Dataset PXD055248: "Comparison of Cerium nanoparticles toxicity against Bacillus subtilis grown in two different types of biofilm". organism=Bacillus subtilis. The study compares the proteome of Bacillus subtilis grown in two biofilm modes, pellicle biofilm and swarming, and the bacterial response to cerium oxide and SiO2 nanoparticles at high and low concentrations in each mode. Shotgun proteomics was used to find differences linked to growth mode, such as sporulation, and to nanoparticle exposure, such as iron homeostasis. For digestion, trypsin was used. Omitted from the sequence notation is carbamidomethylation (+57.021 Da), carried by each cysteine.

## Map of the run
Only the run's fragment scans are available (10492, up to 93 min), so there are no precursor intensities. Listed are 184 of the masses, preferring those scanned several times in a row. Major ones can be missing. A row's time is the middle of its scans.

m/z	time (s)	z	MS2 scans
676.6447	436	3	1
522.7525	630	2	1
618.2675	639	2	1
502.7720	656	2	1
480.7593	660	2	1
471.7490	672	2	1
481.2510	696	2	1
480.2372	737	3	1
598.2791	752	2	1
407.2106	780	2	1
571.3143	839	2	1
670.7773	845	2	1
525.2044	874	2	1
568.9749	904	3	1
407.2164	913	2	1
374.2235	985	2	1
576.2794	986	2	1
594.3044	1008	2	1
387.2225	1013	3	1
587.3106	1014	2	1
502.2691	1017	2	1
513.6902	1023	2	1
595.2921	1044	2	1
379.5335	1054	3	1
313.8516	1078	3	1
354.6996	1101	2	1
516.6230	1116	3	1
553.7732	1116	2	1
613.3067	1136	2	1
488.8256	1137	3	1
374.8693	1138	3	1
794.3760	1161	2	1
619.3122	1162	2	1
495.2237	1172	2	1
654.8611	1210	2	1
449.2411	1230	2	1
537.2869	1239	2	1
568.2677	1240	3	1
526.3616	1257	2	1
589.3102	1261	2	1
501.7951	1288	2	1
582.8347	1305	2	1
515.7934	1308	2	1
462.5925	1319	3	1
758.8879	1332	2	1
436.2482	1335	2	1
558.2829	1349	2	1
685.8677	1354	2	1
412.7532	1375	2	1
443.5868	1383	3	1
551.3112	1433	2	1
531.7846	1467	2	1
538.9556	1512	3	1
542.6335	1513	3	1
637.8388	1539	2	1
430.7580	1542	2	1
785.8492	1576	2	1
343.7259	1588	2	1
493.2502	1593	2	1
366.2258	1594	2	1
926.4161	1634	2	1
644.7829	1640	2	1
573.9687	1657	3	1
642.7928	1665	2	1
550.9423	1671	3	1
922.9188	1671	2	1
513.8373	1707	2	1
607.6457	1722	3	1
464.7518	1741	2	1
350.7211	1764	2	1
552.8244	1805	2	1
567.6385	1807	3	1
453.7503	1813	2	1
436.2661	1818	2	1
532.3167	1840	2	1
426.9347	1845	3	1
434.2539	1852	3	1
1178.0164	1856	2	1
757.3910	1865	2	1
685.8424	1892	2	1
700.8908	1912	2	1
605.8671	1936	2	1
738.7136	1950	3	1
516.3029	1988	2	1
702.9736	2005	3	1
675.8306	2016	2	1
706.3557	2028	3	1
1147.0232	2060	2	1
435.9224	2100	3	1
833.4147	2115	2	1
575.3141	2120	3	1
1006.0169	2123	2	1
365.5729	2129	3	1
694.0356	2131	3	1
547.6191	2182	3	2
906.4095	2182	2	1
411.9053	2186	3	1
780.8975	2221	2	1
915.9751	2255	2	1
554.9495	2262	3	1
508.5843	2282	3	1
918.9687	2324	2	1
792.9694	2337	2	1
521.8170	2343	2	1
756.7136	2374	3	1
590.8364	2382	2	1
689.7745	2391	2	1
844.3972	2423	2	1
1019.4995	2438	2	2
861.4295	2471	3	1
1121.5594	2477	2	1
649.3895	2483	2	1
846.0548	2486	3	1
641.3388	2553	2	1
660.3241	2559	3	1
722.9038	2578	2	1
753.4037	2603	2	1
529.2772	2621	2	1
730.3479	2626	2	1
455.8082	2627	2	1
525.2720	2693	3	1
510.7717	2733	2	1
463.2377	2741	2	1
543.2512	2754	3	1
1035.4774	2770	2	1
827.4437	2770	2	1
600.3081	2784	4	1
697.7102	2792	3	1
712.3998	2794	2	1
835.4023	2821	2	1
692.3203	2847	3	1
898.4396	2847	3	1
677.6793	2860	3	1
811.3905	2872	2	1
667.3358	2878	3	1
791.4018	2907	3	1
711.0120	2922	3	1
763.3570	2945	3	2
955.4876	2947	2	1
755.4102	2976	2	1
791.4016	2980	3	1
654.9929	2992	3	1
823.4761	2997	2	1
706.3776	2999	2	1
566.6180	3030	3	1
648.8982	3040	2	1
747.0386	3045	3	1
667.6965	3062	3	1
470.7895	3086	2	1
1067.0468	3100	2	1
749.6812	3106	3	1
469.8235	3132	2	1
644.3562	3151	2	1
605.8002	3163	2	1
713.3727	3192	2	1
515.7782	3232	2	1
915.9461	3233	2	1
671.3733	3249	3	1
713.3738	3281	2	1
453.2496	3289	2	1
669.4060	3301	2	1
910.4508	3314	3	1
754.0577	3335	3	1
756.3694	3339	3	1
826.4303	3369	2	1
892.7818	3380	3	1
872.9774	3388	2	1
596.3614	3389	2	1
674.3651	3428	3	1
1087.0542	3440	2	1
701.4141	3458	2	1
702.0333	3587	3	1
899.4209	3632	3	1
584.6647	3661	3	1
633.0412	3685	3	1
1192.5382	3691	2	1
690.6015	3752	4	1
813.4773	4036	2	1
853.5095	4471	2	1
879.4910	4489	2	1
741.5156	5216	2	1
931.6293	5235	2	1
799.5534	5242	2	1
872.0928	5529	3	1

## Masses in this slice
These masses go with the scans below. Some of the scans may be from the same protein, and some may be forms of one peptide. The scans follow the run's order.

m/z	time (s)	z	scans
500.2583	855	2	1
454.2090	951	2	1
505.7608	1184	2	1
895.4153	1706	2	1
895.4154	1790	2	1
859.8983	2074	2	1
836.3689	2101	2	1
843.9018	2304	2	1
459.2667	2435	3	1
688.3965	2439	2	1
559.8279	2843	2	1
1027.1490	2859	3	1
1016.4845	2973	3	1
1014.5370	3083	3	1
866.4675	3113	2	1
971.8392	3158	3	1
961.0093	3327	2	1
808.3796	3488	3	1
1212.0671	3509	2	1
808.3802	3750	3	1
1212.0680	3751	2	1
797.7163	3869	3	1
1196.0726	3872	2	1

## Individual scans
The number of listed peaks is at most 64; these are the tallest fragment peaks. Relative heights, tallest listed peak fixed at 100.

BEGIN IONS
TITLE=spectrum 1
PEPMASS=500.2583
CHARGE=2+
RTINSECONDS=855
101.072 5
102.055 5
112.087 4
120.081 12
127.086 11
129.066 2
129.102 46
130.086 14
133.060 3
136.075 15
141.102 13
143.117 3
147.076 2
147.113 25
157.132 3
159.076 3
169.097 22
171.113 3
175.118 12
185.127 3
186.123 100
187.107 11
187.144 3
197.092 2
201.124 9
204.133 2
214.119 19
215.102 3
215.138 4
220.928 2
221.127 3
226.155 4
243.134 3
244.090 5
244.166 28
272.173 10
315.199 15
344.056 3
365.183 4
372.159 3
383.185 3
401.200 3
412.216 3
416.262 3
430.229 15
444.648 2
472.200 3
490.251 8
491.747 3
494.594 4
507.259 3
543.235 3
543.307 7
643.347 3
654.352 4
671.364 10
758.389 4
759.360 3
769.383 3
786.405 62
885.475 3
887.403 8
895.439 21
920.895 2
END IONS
Candidate: NVDQIDAPK
Assignment confidence: confident
Protein: Bacillopeptidase F (bpr, P16397)
What each peak is:
101.072 imm Q
129.102 y1-H2O
130.086 y1-NH3
141.102 internal-AP-CO
147.113 y1
169.097 internal-AP
186.123 a2
187.107 internal-VD-CO
197.092 b2-NH3
214.119 b2
215.102 internal-VD
226.155 y2-H2O
244.166 y2
315.199 y3
412.216 y4-H2O
430.229 y4
472.200 internal-DQID
491.747 p-NH3^2
543.307 y5
654.352 y6-NH3
671.364 y6
769.383 y7-NH3
786.405 y7
885.475 y8

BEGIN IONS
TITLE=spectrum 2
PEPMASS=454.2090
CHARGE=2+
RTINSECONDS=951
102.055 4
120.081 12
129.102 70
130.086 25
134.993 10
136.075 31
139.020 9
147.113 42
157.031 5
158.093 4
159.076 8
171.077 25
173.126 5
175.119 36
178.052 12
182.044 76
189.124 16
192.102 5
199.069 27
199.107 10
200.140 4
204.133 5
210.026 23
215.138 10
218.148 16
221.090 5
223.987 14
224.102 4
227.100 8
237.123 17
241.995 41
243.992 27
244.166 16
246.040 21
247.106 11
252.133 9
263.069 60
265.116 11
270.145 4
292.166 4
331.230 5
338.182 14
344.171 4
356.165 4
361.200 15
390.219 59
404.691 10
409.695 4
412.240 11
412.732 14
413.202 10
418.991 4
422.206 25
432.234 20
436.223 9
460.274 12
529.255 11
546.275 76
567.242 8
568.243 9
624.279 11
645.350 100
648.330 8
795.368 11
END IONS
Candidate: DM[Oxidation]VNAWR
Assignment confidence: confident
Protein: Bacillopeptidase F (bpr, P16397)
What each peak is:
158.093 y1-NH3
175.119 y1
199.069 b2-CH4SO
263.069 b2
344.171 y2-NH3
361.200 y2
422.206 p-CH4SO^2
432.234 y3
529.255 y4-NH3
546.275 y4
645.350 y5

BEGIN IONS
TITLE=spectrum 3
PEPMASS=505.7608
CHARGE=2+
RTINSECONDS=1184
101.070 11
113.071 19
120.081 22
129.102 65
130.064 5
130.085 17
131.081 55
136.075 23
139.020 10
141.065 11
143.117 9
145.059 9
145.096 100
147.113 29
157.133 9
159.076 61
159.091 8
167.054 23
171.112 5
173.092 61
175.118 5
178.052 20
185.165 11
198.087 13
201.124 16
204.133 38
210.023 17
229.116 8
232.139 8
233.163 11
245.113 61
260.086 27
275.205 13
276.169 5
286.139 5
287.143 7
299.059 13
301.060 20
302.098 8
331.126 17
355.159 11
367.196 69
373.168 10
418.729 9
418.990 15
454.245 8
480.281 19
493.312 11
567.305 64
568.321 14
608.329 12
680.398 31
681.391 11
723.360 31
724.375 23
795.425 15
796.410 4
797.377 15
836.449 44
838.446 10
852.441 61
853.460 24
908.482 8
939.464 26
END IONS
Candidate: ASGDISIYGK
Assignment confidence: confident
Protein: Manganese transport system ATP-binding protein MntB (mntB, O34338)
What each peak is:
129.102 y1-H2O
130.085 y1-NH3
131.081 a2
136.075 imm Y
141.065 b2-H2O
147.113 y1
159.076 b2
198.087 b3-H2O
204.133 y2
260.086 internal-SGD
286.139 internal-GDI
331.126 b4
367.196 y3
373.168 internal-SGDI
480.281 y4
567.305 y5
680.398 y6
795.425 y7
852.441 y8
939.464 y9

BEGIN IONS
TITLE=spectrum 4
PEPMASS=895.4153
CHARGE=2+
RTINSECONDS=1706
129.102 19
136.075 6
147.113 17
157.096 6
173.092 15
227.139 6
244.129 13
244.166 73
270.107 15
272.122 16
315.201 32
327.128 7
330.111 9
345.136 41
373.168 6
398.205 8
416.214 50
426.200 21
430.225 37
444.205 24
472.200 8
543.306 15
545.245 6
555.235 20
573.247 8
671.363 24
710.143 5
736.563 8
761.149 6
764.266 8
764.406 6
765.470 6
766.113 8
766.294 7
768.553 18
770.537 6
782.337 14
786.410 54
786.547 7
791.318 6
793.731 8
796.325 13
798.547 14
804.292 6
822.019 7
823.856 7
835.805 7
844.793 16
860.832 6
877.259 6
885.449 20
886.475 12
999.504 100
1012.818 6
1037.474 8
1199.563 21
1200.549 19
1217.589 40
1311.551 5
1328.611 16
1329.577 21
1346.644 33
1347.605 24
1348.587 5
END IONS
Against scan 1, this peptide measures about 790.31 Da heavier. Recurring here: scan 1's y1, y2, y3, y4, y5, y6 and y7.
Candidate: ATDGVEW[Dioxidation]NVDQIDAPK
Assignment confidence: fairly confident
Protein: Bacillopeptidase F (bpr, P16397)
What each peak is:
129.102 y1-H2O
147.113 y1
157.096 internal-GV
173.092 b2
227.139 y2-NH3
244.166 y2
270.107 b3-H2O
272.122 internal-DGV
315.201 y3
327.128 b4-H2O
345.136 b4
373.168 internal-TDGV
416.214 a5
426.200 b5-H2O
430.225 y4
444.205 b5
472.200 internal-DQID
543.306 y5
555.235 b6-H2O
573.247 b6
671.363 y6
786.410 y7
791.318 b7
885.449 y8
999.504 y9
1199.563 y10-H2O
1200.549 y10-NH3
1217.589 y10
1328.611 y11-H2O
1329.577 y11-NH3
1346.644 y11

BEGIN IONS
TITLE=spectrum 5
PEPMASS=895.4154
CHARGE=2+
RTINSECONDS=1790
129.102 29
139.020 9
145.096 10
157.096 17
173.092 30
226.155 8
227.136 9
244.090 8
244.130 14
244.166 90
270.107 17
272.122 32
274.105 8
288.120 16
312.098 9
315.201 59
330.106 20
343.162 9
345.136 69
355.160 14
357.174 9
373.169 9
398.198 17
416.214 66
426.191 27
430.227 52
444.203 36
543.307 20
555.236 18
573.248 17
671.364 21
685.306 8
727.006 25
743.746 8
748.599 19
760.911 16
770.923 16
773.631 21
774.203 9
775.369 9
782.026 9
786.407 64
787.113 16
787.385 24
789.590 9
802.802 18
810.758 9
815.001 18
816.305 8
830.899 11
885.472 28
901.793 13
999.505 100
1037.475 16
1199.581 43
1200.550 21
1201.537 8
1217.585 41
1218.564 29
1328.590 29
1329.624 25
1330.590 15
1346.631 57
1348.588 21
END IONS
The same precursor as scan 4. Shared peaks include that scan's y3, y4, y5, y6, y7, y9, y10 and y11.
Candidate: ATDGVEW[Dioxidation]NVDQIDAPK
Assignment confidence: fairly confident
Protein: Bacillopeptidase F (bpr, P16397)
What each peak is:
129.102 y1-H2O
145.096 a2
157.096 internal-GV
173.092 b2
226.155 y2-H2O
227.136 y2-NH3
244.090 internal-DQ
244.166 y2
270.107 b3-H2O
272.122 internal-DGV
274.105 internal-TDG
288.120 b3
315.201 y3
343.162 internal-VDQ
345.136 b4
357.174 internal-DQI
373.169 internal-TDGV
416.214 a5
426.191 b5-H2O
430.227 y4
444.203 b5
543.307 y5
555.236 b6-H2O
573.248 b6
671.364 y6
786.407 y7
885.472 y8
999.505 y9
1199.581 y10-H2O
1200.550 y10-NH3
1217.585 y10
1328.590 y11-H2O
1346.631 y11

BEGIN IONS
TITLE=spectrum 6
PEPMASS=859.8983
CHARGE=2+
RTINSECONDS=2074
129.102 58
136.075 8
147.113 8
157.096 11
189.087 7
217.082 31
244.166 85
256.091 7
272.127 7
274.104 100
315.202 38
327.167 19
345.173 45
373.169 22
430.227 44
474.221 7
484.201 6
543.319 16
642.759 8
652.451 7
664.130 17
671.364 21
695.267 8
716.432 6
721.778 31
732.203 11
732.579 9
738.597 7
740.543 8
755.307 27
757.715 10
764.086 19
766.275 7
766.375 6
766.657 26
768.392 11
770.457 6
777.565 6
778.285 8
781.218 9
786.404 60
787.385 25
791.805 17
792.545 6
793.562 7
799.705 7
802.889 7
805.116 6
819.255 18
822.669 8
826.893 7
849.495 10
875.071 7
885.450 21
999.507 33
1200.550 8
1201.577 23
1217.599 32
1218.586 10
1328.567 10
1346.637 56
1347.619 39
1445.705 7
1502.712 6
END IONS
Compared with scan 4, the neutral mass is about 71.03 Da lighter. The peaks in common include that scan's y4, y5, y6, y7, y8, y9, y10 and y11. Shifted by that mass: that scan's b4 to 274.104 (b3 here), b5 to 373.169 (b4 here).
Candidate: TDGVEW[Dioxidation]NVDQIDAPK
Assignment confidence: fairly confident
Protein: Bacillopeptidase F (bpr, P16397)
What each peak is:
129.102 y1-H2O
147.113 y1
157.096 internal-GV
189.087 a2
217.082 b2
244.166 y2
256.091 b3-H2O
272.127 internal-DGV
274.104 b3
315.202 y3
373.169 b4
430.227 y4
484.201 b5-H2O
543.319 y5
671.364 y6
768.392 y7-H2O
786.404 y7
885.450 y8
999.507 y9
1200.550 y10-NH3
1217.599 y10
1346.637 y11
1445.705 y12
1502.712 y13

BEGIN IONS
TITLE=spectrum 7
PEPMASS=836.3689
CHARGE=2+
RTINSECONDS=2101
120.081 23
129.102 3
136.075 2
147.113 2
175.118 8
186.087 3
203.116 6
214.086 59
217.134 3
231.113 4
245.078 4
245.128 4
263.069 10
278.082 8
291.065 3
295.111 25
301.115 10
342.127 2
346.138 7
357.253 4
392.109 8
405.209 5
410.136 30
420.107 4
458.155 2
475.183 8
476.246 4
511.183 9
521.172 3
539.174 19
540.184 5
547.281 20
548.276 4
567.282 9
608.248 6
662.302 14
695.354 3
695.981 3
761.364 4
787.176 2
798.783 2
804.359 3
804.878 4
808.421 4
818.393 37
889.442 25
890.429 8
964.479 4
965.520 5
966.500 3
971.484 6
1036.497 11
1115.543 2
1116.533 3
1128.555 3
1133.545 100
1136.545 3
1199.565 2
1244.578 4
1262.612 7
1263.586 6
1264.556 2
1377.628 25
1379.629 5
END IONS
Candidate: FM[Oxidation]DEPFAGVDAATER
Assignment confidence: confident
Protein: Manganese transport system ATP-binding protein MntB (mntB, O34338)
What each peak is:
120.081 imm F
175.118 y1
217.134 internal-PF-CO
231.113 b2-CH4SO
245.078 internal-DE
245.128 internal-PF
263.069 internal-M[Oxidation]D
295.111 b2
342.127 internal-DEP
346.138 b3-CH4SO
392.109 internal-M[Oxidation]DE
405.209 y3
410.136 b3
475.183 b4-CH4SO
476.246 y4
511.183 a4
521.172 b4-H2O
539.174 b4
547.281 y5
567.282 y11^2
662.302 y6
761.364 y7
818.393 y8
889.442 y9
1036.497 y10
1115.543 y11-H2O
1116.533 y11-NH3
1133.545 y11
1244.578 y12-H2O
1262.612 y12
1377.628 y13

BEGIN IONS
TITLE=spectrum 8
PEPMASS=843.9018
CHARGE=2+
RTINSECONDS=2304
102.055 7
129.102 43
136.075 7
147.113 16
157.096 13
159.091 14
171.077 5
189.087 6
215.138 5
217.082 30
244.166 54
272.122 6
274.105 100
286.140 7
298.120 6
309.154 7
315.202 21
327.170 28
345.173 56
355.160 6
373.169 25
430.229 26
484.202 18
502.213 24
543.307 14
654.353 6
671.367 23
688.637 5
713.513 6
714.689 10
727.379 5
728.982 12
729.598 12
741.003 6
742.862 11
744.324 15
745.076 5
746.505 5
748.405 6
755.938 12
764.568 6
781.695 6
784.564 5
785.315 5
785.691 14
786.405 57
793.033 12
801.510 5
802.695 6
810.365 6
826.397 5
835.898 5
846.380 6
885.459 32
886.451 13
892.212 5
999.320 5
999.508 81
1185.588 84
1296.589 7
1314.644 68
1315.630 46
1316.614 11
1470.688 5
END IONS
Against scan 6, this peptide measures about 31.99 Da lighter. Recurring here: that scan's y2, y3, y4, y5, y6, y7, y8 and y9. Shifted by that mass: that scan's y10 to 1185.588, y11 to 1314.644.
Candidate: TDGVEWNVDQIDAPK
Assignment confidence: confident
Protein: Bacillopeptidase F (bpr, P16397)
What each peak is:
102.055 imm E
129.102 y1-H2O
147.113 y1
157.096 internal-GV
159.091 imm W
189.087 a2
217.082 b2
244.166 y2
272.122 internal-DGV
274.105 b3
286.140 internal-GVE
315.202 y3
355.160 b4-H2O
373.169 b4
430.229 y4
484.202 b5-H2O
502.213 b5
543.307 y5
654.353 y6-NH3
671.367 y6
785.315 b7-NH3
786.405 y7
885.459 y8
999.508 y9
1185.588 y10
1314.644 y11

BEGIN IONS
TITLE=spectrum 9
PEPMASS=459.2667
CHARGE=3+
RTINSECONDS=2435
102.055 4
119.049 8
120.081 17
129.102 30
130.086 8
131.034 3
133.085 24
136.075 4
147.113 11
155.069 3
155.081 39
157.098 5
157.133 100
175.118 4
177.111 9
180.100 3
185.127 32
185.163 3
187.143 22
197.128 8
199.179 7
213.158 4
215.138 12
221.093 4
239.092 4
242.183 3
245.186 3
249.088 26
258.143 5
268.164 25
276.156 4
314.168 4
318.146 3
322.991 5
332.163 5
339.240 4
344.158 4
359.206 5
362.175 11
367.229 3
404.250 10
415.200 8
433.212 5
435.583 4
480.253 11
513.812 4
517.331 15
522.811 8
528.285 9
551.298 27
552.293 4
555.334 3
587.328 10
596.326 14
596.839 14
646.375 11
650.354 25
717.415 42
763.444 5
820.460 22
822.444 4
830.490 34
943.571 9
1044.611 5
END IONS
Candidate: AIM[Oxidation]TLLAELKEK
Assignment confidence: confident
Protein: Manganese transport system ATP-binding protein MntB (mntB, O34338)
What each peak is:
102.055 imm E
129.102 y1-H2O
130.086 y1-NH3
147.113 y1
157.133 a2
185.127 b2
187.143 internal-TL-CO
197.128 internal-TL-H2O
215.138 internal-TL
221.093 internal-M[Oxidation]T-CO
242.183 internal-LK
249.088 internal-M[Oxidation]T
258.143 y2-H2O
268.164 b3-CH4SO
276.156 y2
314.168 internal-LAE
332.163 b3
359.206 y6^2
404.250 y3
415.200 b4-H2O
433.212 b4
435.583 y11^3
513.812 y9-H2O^2
517.331 y4
522.811 y9^2
528.285 b5-H2O
587.328 y10-H2O^2
596.326 y10^2
646.375 y5
717.415 y6
830.490 y7
943.571 y8
1044.611 y9

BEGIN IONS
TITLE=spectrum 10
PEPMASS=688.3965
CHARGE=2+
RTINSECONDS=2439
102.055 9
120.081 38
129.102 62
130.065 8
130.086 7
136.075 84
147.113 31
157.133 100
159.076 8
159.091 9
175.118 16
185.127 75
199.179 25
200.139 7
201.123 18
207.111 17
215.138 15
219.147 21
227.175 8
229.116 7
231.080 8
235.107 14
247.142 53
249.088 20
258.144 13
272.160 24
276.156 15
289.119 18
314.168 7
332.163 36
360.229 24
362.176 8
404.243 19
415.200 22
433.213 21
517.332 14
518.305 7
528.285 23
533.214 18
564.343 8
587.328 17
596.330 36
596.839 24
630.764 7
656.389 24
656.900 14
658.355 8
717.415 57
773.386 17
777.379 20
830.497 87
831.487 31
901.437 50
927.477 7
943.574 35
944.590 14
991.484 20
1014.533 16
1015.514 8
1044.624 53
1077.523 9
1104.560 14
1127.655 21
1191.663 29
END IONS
Same neutral mass as scan 9, in a different charge state and at about the same time. Recurring here: that scan's y2, y3, y4, y6, y7, y8, y9 and y10^2.
Candidate: AIM[Oxidation]TLLAELKEK
Assignment confidence: confident
Protein: Manganese transport system ATP-binding protein MntB (mntB, O34338)
What each peak is:
102.055 imm E
129.102 y1-H2O
130.086 y1-NH3
147.113 y1
157.133 a2
185.127 b2
199.179 internal-LL-CO
215.138 internal-TL
227.175 internal-LL
231.080 internal-M[Oxidation]T-H2O
249.088 internal-M[Oxidation]T
258.144 y2-H2O
276.156 y2
314.168 internal-LAE
332.163 b3
362.176 internal-IM[Oxidation]T
404.243 y3
415.200 b4-H2O
433.213 b4
517.332 y4
528.285 b5-H2O
587.328 y10-H2O^2
596.330 y10^2
717.415 y6
830.497 y7
943.574 y8
1044.624 y9
1191.663 y10

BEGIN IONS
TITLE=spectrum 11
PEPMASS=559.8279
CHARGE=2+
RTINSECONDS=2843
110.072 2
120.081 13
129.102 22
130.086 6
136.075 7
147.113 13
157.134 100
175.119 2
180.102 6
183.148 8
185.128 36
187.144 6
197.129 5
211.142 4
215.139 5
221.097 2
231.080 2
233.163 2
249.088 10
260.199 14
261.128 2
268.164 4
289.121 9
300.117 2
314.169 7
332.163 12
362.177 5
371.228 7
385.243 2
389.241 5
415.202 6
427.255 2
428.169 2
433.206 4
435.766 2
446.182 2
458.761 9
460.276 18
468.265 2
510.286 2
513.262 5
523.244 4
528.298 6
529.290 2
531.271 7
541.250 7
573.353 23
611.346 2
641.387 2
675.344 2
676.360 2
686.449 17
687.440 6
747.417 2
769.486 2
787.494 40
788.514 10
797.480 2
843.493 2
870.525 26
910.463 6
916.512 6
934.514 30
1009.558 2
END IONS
Against scan 9, this peptide measures about 257.14 Da lighter. The peaks in common include that scan's b2, b3, b4 and y1. Moved by the same mass: scan 9's y4 to 260.199 (y2 here), y5 to 389.241 (y3 here), y6 to 460.276 (y4 here), y7 to 573.353 (y5 here), y8 to 686.449 (y6 here).
Candidate: AIM[Oxidation]TLLAELK
Assignment confidence: confident
Protein: Manganese transport system ATP-binding protein MntB (mntB, O34338)
What each peak is:
129.102 y1-H2O
130.086 y1-NH3
147.113 y1
157.134 a2
185.128 b2
187.144 internal-TL-CO
197.129 internal-TL-H2O
215.139 internal-TL
221.097 internal-M[Oxidation]T-CO
231.080 internal-M[Oxidation]T-H2O
249.088 internal-M[Oxidation]T
260.199 y2
261.128 internal-IM[Oxidation]
268.164 b3-CH4SO
314.169 internal-LAE
332.163 b3
362.177 internal-IM[Oxidation]T
371.228 y3-H2O
385.243 y7-H2O^2
389.241 y3
415.202 b4-H2O
427.255 internal-LLAE
433.206 b4
458.761 y8-H2O^2
460.276 y4
573.353 y5
686.449 y6
769.486 y7-H2O
787.494 y7
870.525 y8-CH4SO
916.512 y8-H2O
934.514 y8

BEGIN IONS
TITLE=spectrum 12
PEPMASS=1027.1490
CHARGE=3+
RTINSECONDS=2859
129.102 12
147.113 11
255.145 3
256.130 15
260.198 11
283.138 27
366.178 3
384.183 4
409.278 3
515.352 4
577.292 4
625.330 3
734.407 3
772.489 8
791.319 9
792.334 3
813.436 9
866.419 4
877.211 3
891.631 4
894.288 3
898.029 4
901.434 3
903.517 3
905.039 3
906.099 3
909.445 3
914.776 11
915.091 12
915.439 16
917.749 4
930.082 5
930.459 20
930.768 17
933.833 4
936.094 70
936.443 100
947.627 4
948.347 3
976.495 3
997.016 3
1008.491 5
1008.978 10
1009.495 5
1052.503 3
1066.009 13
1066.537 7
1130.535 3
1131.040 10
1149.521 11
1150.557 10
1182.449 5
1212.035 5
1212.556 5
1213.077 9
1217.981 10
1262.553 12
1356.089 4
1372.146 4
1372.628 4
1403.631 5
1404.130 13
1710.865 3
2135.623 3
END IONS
Candidate: SSVPGQTYEDGW[Dioxidation]DGTSM[Oxidation]AGPHVSAVAALLK
Assignment confidence: doubtful
Protein: Bacillopeptidase F (bpr, P16397), if the peptide is right
What each peak is:
129.102 y1-H2O
147.113 y1
256.130 b3-H2O
260.198 y2
515.352 y5
734.407 y15^2
772.489 y8
813.436 y17^2
976.495 y20-CH4SO^2
1008.491 y20^2
1066.009 y21^2
1130.535 y22^2
1403.631 y27^2
1404.130 y27^2+i

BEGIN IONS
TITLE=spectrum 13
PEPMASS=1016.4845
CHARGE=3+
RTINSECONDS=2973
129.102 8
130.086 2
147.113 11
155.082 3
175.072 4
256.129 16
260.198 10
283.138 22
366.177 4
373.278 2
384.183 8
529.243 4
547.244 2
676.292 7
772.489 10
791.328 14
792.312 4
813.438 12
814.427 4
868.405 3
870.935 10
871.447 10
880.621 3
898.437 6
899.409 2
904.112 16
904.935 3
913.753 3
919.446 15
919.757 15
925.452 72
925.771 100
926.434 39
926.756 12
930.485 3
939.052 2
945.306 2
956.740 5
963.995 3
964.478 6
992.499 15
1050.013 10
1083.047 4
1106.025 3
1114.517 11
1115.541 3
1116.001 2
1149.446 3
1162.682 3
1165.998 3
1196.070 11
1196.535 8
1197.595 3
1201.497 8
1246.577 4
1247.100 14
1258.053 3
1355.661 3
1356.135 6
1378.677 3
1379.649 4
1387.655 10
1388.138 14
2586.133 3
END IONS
Candidate: SSVPGQTYEDGWDGTSM[Oxidation]AGPHVSAVAALLK
Assignment confidence: confident
Protein: Bacillopeptidase F (bpr, P16397)
What each peak is:
129.102 y1-H2O
130.086 y1-NH3
147.113 y1
175.072 b2
256.129 b3-H2O
260.198 y2
283.138 internal-PGQ
373.278 y3
676.292 internal-PGQTYE
772.489 y8
813.438 y17^2
870.935 y18^2
963.995 y19^2
992.499 y20^2
1050.013 y21^2
1106.025 y22-NH3^2
1114.517 y22^2
1162.682 y12
1196.070 y23^2
1246.577 y24^2
1258.053 b25-H2O^2
1355.661 y27-CH4SO^2
1378.677 y27-H2O^2
1387.655 y27^2
2586.133 b26-H2O

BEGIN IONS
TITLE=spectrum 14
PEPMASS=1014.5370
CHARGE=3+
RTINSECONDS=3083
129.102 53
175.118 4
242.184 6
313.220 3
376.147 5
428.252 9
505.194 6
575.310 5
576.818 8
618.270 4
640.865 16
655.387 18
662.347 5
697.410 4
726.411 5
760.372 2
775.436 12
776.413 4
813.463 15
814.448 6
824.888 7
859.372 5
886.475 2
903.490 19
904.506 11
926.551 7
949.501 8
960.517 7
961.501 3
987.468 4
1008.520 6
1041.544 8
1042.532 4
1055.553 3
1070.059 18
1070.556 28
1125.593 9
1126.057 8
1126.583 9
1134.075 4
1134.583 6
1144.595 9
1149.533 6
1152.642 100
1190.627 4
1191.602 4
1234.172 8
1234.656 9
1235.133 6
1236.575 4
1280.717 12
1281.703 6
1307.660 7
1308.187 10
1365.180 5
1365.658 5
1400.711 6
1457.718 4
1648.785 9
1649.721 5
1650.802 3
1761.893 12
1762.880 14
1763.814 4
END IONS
Candidate: KLADFSLQGPSPYDEIKPEISAPGVNIR
Assignment confidence: confident
Protein: Bacillopeptidase F (bpr, P16397)
What each peak is:
175.118 y1
242.184 b2
313.220 b3
376.147 internal-PYD
428.252 b4
505.194 internal-PYDE
575.310 b5
576.818 y11^2
640.865 y12^2
655.387 y6
662.347 b6
697.410 y13^2
760.372 b14^2
775.436 b7
813.463 y8
824.888 b15^2
886.475 b8-NH3
903.490 b8
926.551 y9
949.501 y17^2
960.517 b9
1008.520 p-H2O^3
1041.544 y19^2
1070.059 y20^2
1070.556 y20^2+i
1125.593 y21-NH3^2
1126.583 b11-H2O
1134.075 y21^2
1134.583 y21^2+i
1144.595 b11
1152.642 y11
1190.627 y22^2
1280.717 y12
1307.660 y24^2
1365.180 y25^2
1400.711 y26^2
1648.785 b15
1761.893 b16

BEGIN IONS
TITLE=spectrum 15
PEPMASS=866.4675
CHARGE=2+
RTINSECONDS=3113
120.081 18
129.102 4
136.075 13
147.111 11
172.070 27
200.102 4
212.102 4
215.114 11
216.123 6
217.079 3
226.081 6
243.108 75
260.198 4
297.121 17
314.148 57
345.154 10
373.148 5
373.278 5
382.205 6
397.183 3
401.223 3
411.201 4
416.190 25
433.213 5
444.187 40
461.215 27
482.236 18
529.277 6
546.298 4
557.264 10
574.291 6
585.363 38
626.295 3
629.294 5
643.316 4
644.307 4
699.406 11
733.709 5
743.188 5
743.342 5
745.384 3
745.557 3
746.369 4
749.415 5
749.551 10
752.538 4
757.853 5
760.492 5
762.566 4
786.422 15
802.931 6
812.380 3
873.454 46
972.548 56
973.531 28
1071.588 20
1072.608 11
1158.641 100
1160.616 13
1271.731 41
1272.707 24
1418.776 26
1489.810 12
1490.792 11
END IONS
Candidate: NGAAFISVVSSNPDLLK
Assignment confidence: confident
Protein: Aminopeptidase AmpS (ampS, P39762)
What each peak is:
120.081 imm F
129.102 y1-H2O
147.111 y1
172.070 b2
200.102 internal-GAA
212.102 internal-NP
215.114 a3
226.081 b3-NH3
243.108 b3
260.198 y2
297.121 b4-NH3
314.148 b4
373.278 y3
444.187 b5-NH3
461.215 b5
546.298 a6
557.264 b6-NH3
574.291 b6
585.363 y5
643.316 b7-H2O
644.307 b7-NH3
699.406 y6
786.422 y7
873.454 y8
972.548 y9
1071.588 y10
1158.641 y11
1271.731 y12
1418.776 y13
1489.810 y14

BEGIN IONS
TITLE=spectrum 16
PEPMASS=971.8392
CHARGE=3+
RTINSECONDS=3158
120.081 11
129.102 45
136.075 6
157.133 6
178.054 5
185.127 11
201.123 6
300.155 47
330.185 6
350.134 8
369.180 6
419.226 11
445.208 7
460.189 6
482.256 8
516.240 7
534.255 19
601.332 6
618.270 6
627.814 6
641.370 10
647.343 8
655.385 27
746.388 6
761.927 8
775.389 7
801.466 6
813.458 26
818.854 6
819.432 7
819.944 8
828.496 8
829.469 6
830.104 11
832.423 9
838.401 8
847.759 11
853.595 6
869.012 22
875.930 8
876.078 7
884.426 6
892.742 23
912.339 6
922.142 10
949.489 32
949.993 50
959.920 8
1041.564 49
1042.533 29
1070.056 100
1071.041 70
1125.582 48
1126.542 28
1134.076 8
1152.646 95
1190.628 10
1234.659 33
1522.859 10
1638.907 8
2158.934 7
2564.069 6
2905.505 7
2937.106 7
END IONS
Against scan 14, the neutral mass is about 128.09 Da lighter. Shared peaks include scan 14's y6, y8, y11, y17^2, y19^2, y20^2, y21^2 and y22^2. Shifted by that mass: that scan's b3 to 185.127 (b2 here), b4 to 300.155 (b3 here), b6 to 534.255 (b5 here), b7 to 647.343 (b6 here), b8 to 775.389 (b7 here).
Candidate: LADFSLQGPSPYDEIKPEISAPGVNIR
Assignment confidence: fairly confident
Protein: Bacillopeptidase F (bpr, P16397)
What each peak is:
120.081 imm F
136.075 imm Y
157.133 a2
185.127 b2
201.123 internal-SL
300.155 b3
350.134 internal-DFS
445.208 internal-PSPY
516.240 b5-H2O
534.255 b5
647.343 b6
655.385 y6
761.927 y14^2
775.389 b7
813.458 y8
819.432 y15^2
832.423 b8
949.489 y17^2
949.993 y17^2+i
1041.564 y19^2
1042.533 b19-NH3^2
1070.056 y20^2
1125.582 y21-NH3^2
1134.076 y21^2
1152.646 y11
1190.628 y22^2
1522.859 y14

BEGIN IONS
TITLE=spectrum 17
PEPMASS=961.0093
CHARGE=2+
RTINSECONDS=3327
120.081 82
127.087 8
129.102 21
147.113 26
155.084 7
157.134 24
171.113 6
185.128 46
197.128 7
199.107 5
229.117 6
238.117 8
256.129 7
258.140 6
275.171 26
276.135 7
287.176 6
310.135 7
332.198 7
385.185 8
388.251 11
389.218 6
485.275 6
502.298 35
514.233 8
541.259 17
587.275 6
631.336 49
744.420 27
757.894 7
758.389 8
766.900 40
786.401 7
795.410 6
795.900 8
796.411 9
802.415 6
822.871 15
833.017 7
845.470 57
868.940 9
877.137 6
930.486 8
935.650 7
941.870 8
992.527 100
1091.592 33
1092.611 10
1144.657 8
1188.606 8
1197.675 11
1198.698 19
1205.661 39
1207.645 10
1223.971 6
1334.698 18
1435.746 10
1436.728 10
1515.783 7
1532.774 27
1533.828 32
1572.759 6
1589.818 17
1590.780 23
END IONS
Candidate: IAFGPTENVFTIENLQK
Assignment confidence: confident
Protein: Manganese transport system ATP-binding protein MntB (mntB, O34338)
What each peak is:
120.081 imm F
129.102 y1-H2O
147.113 y1
157.134 a2
171.113 internal-PT-CO
185.128 b2
199.107 internal-PT
238.117 internal-GPT-H2O
256.129 internal-GPT
258.140 y2-NH3
275.171 y2
276.135 internal-AFG
332.198 b3
388.251 y3
389.218 b4
485.275 y4-NH3
502.298 y4
541.259 internal-PTENV
631.336 y5
744.420 y6
757.894 y13-H2O^2
758.389 y13-NH3^2
766.900 y13^2
786.401 y14-H2O^2
795.410 y14^2
845.470 y7
868.940 y15^2
992.527 y8
1091.592 y9
1188.606 y10-NH3
1205.661 y10
1334.698 y11
1435.746 y12
1515.783 y13-NH3
1532.774 y13
1572.759 y14-NH3
1589.818 y14

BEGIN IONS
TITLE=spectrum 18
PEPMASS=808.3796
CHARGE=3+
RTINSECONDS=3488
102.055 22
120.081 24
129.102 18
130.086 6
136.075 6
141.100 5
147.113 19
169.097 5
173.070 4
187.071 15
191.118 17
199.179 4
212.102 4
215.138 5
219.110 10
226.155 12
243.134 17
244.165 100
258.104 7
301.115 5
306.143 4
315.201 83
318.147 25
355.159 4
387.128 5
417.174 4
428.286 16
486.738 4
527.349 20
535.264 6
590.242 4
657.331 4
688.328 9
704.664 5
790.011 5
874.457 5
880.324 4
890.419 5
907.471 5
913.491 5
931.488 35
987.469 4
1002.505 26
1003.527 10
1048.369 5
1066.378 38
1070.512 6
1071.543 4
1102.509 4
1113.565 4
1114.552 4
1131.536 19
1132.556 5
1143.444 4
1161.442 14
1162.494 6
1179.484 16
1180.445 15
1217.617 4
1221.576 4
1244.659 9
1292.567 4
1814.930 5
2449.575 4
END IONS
Candidate: AFSEDGGTDADILEAGEW[Dioxidation]VLAPK
Assignment confidence: fairly confident
Protein: Bacillopeptidase F (bpr, P16397)
What each peak is:
102.055 imm E
120.081 imm F
129.102 y1-H2O
130.086 y1-NH3
141.100 internal-AP-CO
147.113 y1
169.097 internal-AP
187.071 internal-DA
191.118 a2
215.138 internal-LE-CO
219.110 b2
226.155 y2-H2O
243.134 internal-LE
244.165 y2
306.143 b3
315.201 y3
417.174 b4-H2O
428.286 y4
527.349 y5
874.457 y7
880.324 b9
913.491 y8-H2O
931.488 y8
1002.505 y9
1048.369 b11-H2O
1066.378 b11
1113.565 y10-H2O
1114.552 y10-NH3
1179.484 b12
1244.659 y11
1292.567 b13

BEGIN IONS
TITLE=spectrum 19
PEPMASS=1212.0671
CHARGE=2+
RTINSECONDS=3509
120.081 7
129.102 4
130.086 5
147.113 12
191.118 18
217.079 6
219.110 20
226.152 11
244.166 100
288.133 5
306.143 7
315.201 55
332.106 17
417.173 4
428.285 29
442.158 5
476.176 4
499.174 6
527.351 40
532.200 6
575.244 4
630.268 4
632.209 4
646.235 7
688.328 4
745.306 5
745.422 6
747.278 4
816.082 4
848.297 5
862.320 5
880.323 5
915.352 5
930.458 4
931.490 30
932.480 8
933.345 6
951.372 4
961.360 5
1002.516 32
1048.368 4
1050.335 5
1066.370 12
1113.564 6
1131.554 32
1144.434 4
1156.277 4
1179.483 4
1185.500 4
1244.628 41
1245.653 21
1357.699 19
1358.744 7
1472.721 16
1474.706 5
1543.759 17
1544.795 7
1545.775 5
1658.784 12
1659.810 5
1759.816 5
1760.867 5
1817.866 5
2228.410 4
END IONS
The same neutral mass as scan 18, in a different charge state and at about the same time. Shared peaks include scan 18's b12, y1, y2, y3, y4, y5, y8 and y9.
Candidate: AFSEDGGTDADILEAGEW[Dioxidation]VLAPK
Assignment confidence: fairly confident
Protein: Bacillopeptidase F (bpr, P16397)
What each peak is:
120.081 imm F
129.102 y1-H2O
130.086 y1-NH3
147.113 y1
191.118 a2
217.079 internal-SE
219.110 b2
226.152 y2-H2O
244.166 y2
288.133 b3-H2O
306.143 b3
315.201 y3
332.106 internal-SED
417.173 b4-H2O
428.285 y4
476.176 internal-AGEW[Dioxidation]
527.351 y5
532.200 b5-H2O
646.235 b7-H2O
745.422 y6
747.278 b8-H2O
862.320 b9-H2O
880.323 b9
931.490 y8
933.345 b10-H2O
951.372 b10
1002.516 y9
1048.368 b11-H2O
1066.370 b11
1113.564 y10-H2O
1131.554 y10
1179.483 b12
1244.628 y11

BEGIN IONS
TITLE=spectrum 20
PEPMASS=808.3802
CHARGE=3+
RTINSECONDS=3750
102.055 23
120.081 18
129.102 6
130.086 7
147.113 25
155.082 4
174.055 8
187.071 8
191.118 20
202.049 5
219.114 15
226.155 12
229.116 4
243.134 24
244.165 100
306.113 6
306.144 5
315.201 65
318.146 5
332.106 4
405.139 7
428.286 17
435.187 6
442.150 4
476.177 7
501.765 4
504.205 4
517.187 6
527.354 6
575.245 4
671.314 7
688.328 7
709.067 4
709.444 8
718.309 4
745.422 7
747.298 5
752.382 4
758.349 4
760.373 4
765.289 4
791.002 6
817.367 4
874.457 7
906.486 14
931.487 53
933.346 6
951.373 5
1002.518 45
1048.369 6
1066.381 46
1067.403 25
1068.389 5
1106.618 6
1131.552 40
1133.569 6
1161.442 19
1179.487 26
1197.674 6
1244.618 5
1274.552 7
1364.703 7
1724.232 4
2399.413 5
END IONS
Same neutral mass as scan 19, in a different charge state, but 4 min later. Recurring here: scan 19's y2, y3, y4, y5, y6, y8, y9 and y10.
Candidate: AFSEDGGTDADILEAGEW[Dioxidation]VLAPK
Assignment confidence: fairly confident
Protein: Bacillopeptidase F (bpr, P16397)
What each peak is:
102.055 imm E
120.081 imm F
129.102 y1-H2O
130.086 y1-NH3
147.113 y1
187.071 internal-DA
191.118 a2
219.114 b2
226.155 y2-H2O
229.116 internal-DI
243.134 internal-LE
244.165 y2
306.144 b3
315.201 y3
318.146 internal-W[Dioxidation]V
332.106 internal-SED
405.139 internal-GEW[Dioxidation]
428.286 y4
435.187 b4
476.177 internal-AGEW[Dioxidation]
501.765 y9^2
504.205 internal-GEW[Dioxidation]V
527.354 y5
745.422 y6
747.298 b8-H2O
874.457 y7
931.487 y8
933.346 b10-H2O
951.373 b10
1002.518 y9
1048.369 b11-H2O
1066.381 b11
1131.552 y10
1179.487 b12
1274.552 b13-H2O

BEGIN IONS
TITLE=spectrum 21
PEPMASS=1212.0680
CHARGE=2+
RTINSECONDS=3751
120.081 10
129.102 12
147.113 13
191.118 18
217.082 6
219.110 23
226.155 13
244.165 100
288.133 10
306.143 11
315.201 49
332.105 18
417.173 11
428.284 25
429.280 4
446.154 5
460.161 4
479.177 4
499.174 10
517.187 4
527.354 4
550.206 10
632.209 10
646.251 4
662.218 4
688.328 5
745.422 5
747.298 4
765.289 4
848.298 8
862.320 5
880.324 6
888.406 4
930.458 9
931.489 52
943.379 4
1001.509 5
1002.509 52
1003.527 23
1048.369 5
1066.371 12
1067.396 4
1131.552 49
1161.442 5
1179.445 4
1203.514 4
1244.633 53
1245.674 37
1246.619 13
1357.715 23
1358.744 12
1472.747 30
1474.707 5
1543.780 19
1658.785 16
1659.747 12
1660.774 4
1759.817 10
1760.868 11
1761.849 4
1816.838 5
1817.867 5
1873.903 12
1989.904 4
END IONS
The same precursor as scan 19, but 4 min later. The peaks in common include scan 19's y3, y4, y5, y6, y8, y9, y10 and y11.
Candidate: AFSEDGGTDADILEAGEW[Dioxidation]VLAPK
Assignment confidence: fairly confident
Protein: Bacillopeptidase F (bpr, P16397)
What each peak is:
120.081 imm F
129.102 y1-H2O
147.113 y1
191.118 a2
217.082 internal-SE
219.110 b2
226.155 y2-H2O
244.165 y2
288.133 b3-H2O
306.143 b3
315.201 y3
332.105 internal-SED
417.173 b4-H2O
428.284 y4
527.354 y5
550.206 b5
646.251 b7-H2O
745.422 y6
747.298 b8-H2O
765.289 b8
862.320 b9-H2O
880.324 b9
931.489 y8
1002.509 y9
1048.369 b11-H2O
1066.371 b11
1131.552 y10
1161.442 b12-H2O
1244.633 y11
1357.715 y12
1472.747 y13
1543.780 y14
1658.785 y15
1873.903 y18

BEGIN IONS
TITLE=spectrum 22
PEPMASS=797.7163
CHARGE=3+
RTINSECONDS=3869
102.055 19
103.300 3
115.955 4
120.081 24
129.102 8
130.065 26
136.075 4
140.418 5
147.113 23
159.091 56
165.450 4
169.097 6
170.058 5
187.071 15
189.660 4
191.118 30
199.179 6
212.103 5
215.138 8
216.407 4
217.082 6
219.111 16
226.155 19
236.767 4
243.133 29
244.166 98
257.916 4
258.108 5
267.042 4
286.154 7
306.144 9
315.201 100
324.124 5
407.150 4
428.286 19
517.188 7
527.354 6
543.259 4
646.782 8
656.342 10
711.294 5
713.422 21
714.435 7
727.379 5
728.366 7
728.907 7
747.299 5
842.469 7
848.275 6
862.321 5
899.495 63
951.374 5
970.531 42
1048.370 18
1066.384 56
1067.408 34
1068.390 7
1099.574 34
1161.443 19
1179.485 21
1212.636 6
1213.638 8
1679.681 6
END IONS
Relative to scan 18, this peptide measures about 31.99 Da lighter. Recurring here: scan 18's b3, b11, b12, y1, y2, y3, y4 and y5. Shifted by that mass: that scan's y7 to 842.469, y8 to 899.495, y9 to 970.531.
Candidate: AFSEDGGTDADILEAGEWVLAPK
Assignment confidence: confident
Protein: Bacillopeptidase F (bpr, P16397)
What each peak is:
102.055 imm E
120.081 imm F
129.102 y1-H2O
147.113 y1
159.091 imm W
169.097 internal-AP
187.071 internal-DA
191.118 a2
215.138 internal-LE-CO
217.082 internal-SE
219.111 b2
226.155 y2-H2O
243.133 internal-LE
244.166 y2
258.108 internal-EAG
286.154 internal-WV
306.144 b3
315.201 y3
428.286 y4
527.354 y5
713.422 y6
747.299 b8-H2O
842.469 y7
862.321 b9-H2O
899.495 y8
951.374 b10
970.531 y9
1048.370 b11-H2O
1066.384 b11
1099.574 y10
1179.485 b12

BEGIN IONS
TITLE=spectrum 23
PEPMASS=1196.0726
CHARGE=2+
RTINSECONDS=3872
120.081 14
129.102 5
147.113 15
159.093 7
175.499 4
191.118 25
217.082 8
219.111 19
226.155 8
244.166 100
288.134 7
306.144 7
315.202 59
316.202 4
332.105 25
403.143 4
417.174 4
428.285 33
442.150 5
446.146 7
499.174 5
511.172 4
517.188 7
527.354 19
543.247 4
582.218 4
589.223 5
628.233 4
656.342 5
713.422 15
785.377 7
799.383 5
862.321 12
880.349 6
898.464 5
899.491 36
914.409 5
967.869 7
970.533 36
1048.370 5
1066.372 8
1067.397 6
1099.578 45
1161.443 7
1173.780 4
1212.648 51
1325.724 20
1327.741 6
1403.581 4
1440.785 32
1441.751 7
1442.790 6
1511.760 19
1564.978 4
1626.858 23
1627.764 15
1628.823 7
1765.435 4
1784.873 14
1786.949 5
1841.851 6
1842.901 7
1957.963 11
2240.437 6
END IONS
Same neutral mass as scan 22, at another charge and at about the same time. The peaks in common include scan 22's y2, y3, y4, y5, y6, y8, y9 and y10.
Candidate: AFSEDGGTDADILEAGEWVLAPK
Assignment confidence: confident
Protein: Bacillopeptidase F (bpr, P16397)
What each peak is:
120.081 imm F
129.102 y1-H2O
147.113 y1
159.093 imm W
191.118 a2
217.082 internal-SE
219.111 b2
226.155 y2-H2O
244.166 y2
288.134 b3-H2O
306.144 b3
315.202 y3
332.105 internal-SED
403.143 internal-TDAD
417.174 b4-H2O
428.285 y4
527.354 y5
589.223 b6-H2O
713.422 y6
862.321 b9-H2O
880.349 b9
899.491 y8
970.533 y9
1048.370 b11-H2O
1099.578 y10
1212.648 y11
1325.724 y12
1403.581 b14-H2O
1440.785 y13
1626.858 y15
1784.873 y17

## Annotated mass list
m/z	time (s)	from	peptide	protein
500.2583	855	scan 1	NVDQIDAPK	bpr
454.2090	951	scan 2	DM[Oxidation]VNAWR	bpr
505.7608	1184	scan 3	ASGDISIYGK	mntB
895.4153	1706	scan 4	ATDGVEW[Dioxidation]NVDQIDAPK	bpr
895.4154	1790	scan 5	ATDGVEW[Dioxidation]NVDQIDAPK	bpr
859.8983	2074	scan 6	TDGVEW[Dioxidation]NVDQIDAPK	bpr
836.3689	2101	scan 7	FM[Oxidation]DEPFAGVDAATER	mntB
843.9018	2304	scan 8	TDGVEWNVDQIDAPK	bpr
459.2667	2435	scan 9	AIM[Oxidation]TLLAELKEK	mntB
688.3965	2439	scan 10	AIM[Oxidation]TLLAELKEK	mntB
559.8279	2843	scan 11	AIM[Oxidation]TLLAELK	mntB
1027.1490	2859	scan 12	SSVPGQTYEDGW[Dioxidation]DGTSM[Oxidation]AGPHVSAVAALLK (only a guess)	bpr, if the peptide is right
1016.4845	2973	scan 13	SSVPGQTYEDGWDGTSM[Oxidation]AGPHVSAVAALLK	bpr
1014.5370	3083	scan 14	KLADFSLQGPSPYDEIKPEISAPGVNIR	bpr
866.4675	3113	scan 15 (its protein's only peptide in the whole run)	NGAAFISVVSSNPDLLK	ampS (rests on one peptide)
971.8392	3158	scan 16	LADFSLQGPSPYDEIKPEISAPGVNIR	bpr
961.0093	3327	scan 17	IAFGPTENVFTIENLQK	mntB
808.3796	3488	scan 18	AFSEDGGTDADILEAGEW[Dioxidation]VLAPK	bpr
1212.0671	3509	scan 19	AFSEDGGTDADILEAGEW[Dioxidation]VLAPK	bpr
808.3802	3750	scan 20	AFSEDGGTDADILEAGEW[Dioxidation]VLAPK	bpr
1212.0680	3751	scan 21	AFSEDGGTDADILEAGEW[Dioxidation]VLAPK	bpr
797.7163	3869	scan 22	AFSEDGGTDADILEAGEWVLAPK	bpr
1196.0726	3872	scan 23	AFSEDGGTDADILEAGEWVLAPK	bpr

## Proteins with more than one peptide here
- Scans 1, 2, 4, 5, 6, 8, 13, 14, 16, 18, 19, 20, 21, 22 and 23: 8 peptides of Bacillopeptidase F (bpr, P16397). These scans cover residues 195-210, 306-328, 359-365 and 409-466 of its 1433 residues. Scan 12 may belong here too.
- Scans 3, 7, 9, 10, 11 and 17: 5 peptides of Manganese transport system ATP-binding protein MntB (mntB, O34338). These scans cover residues 56-65, 159-185 and 214-230 of its 250 residues.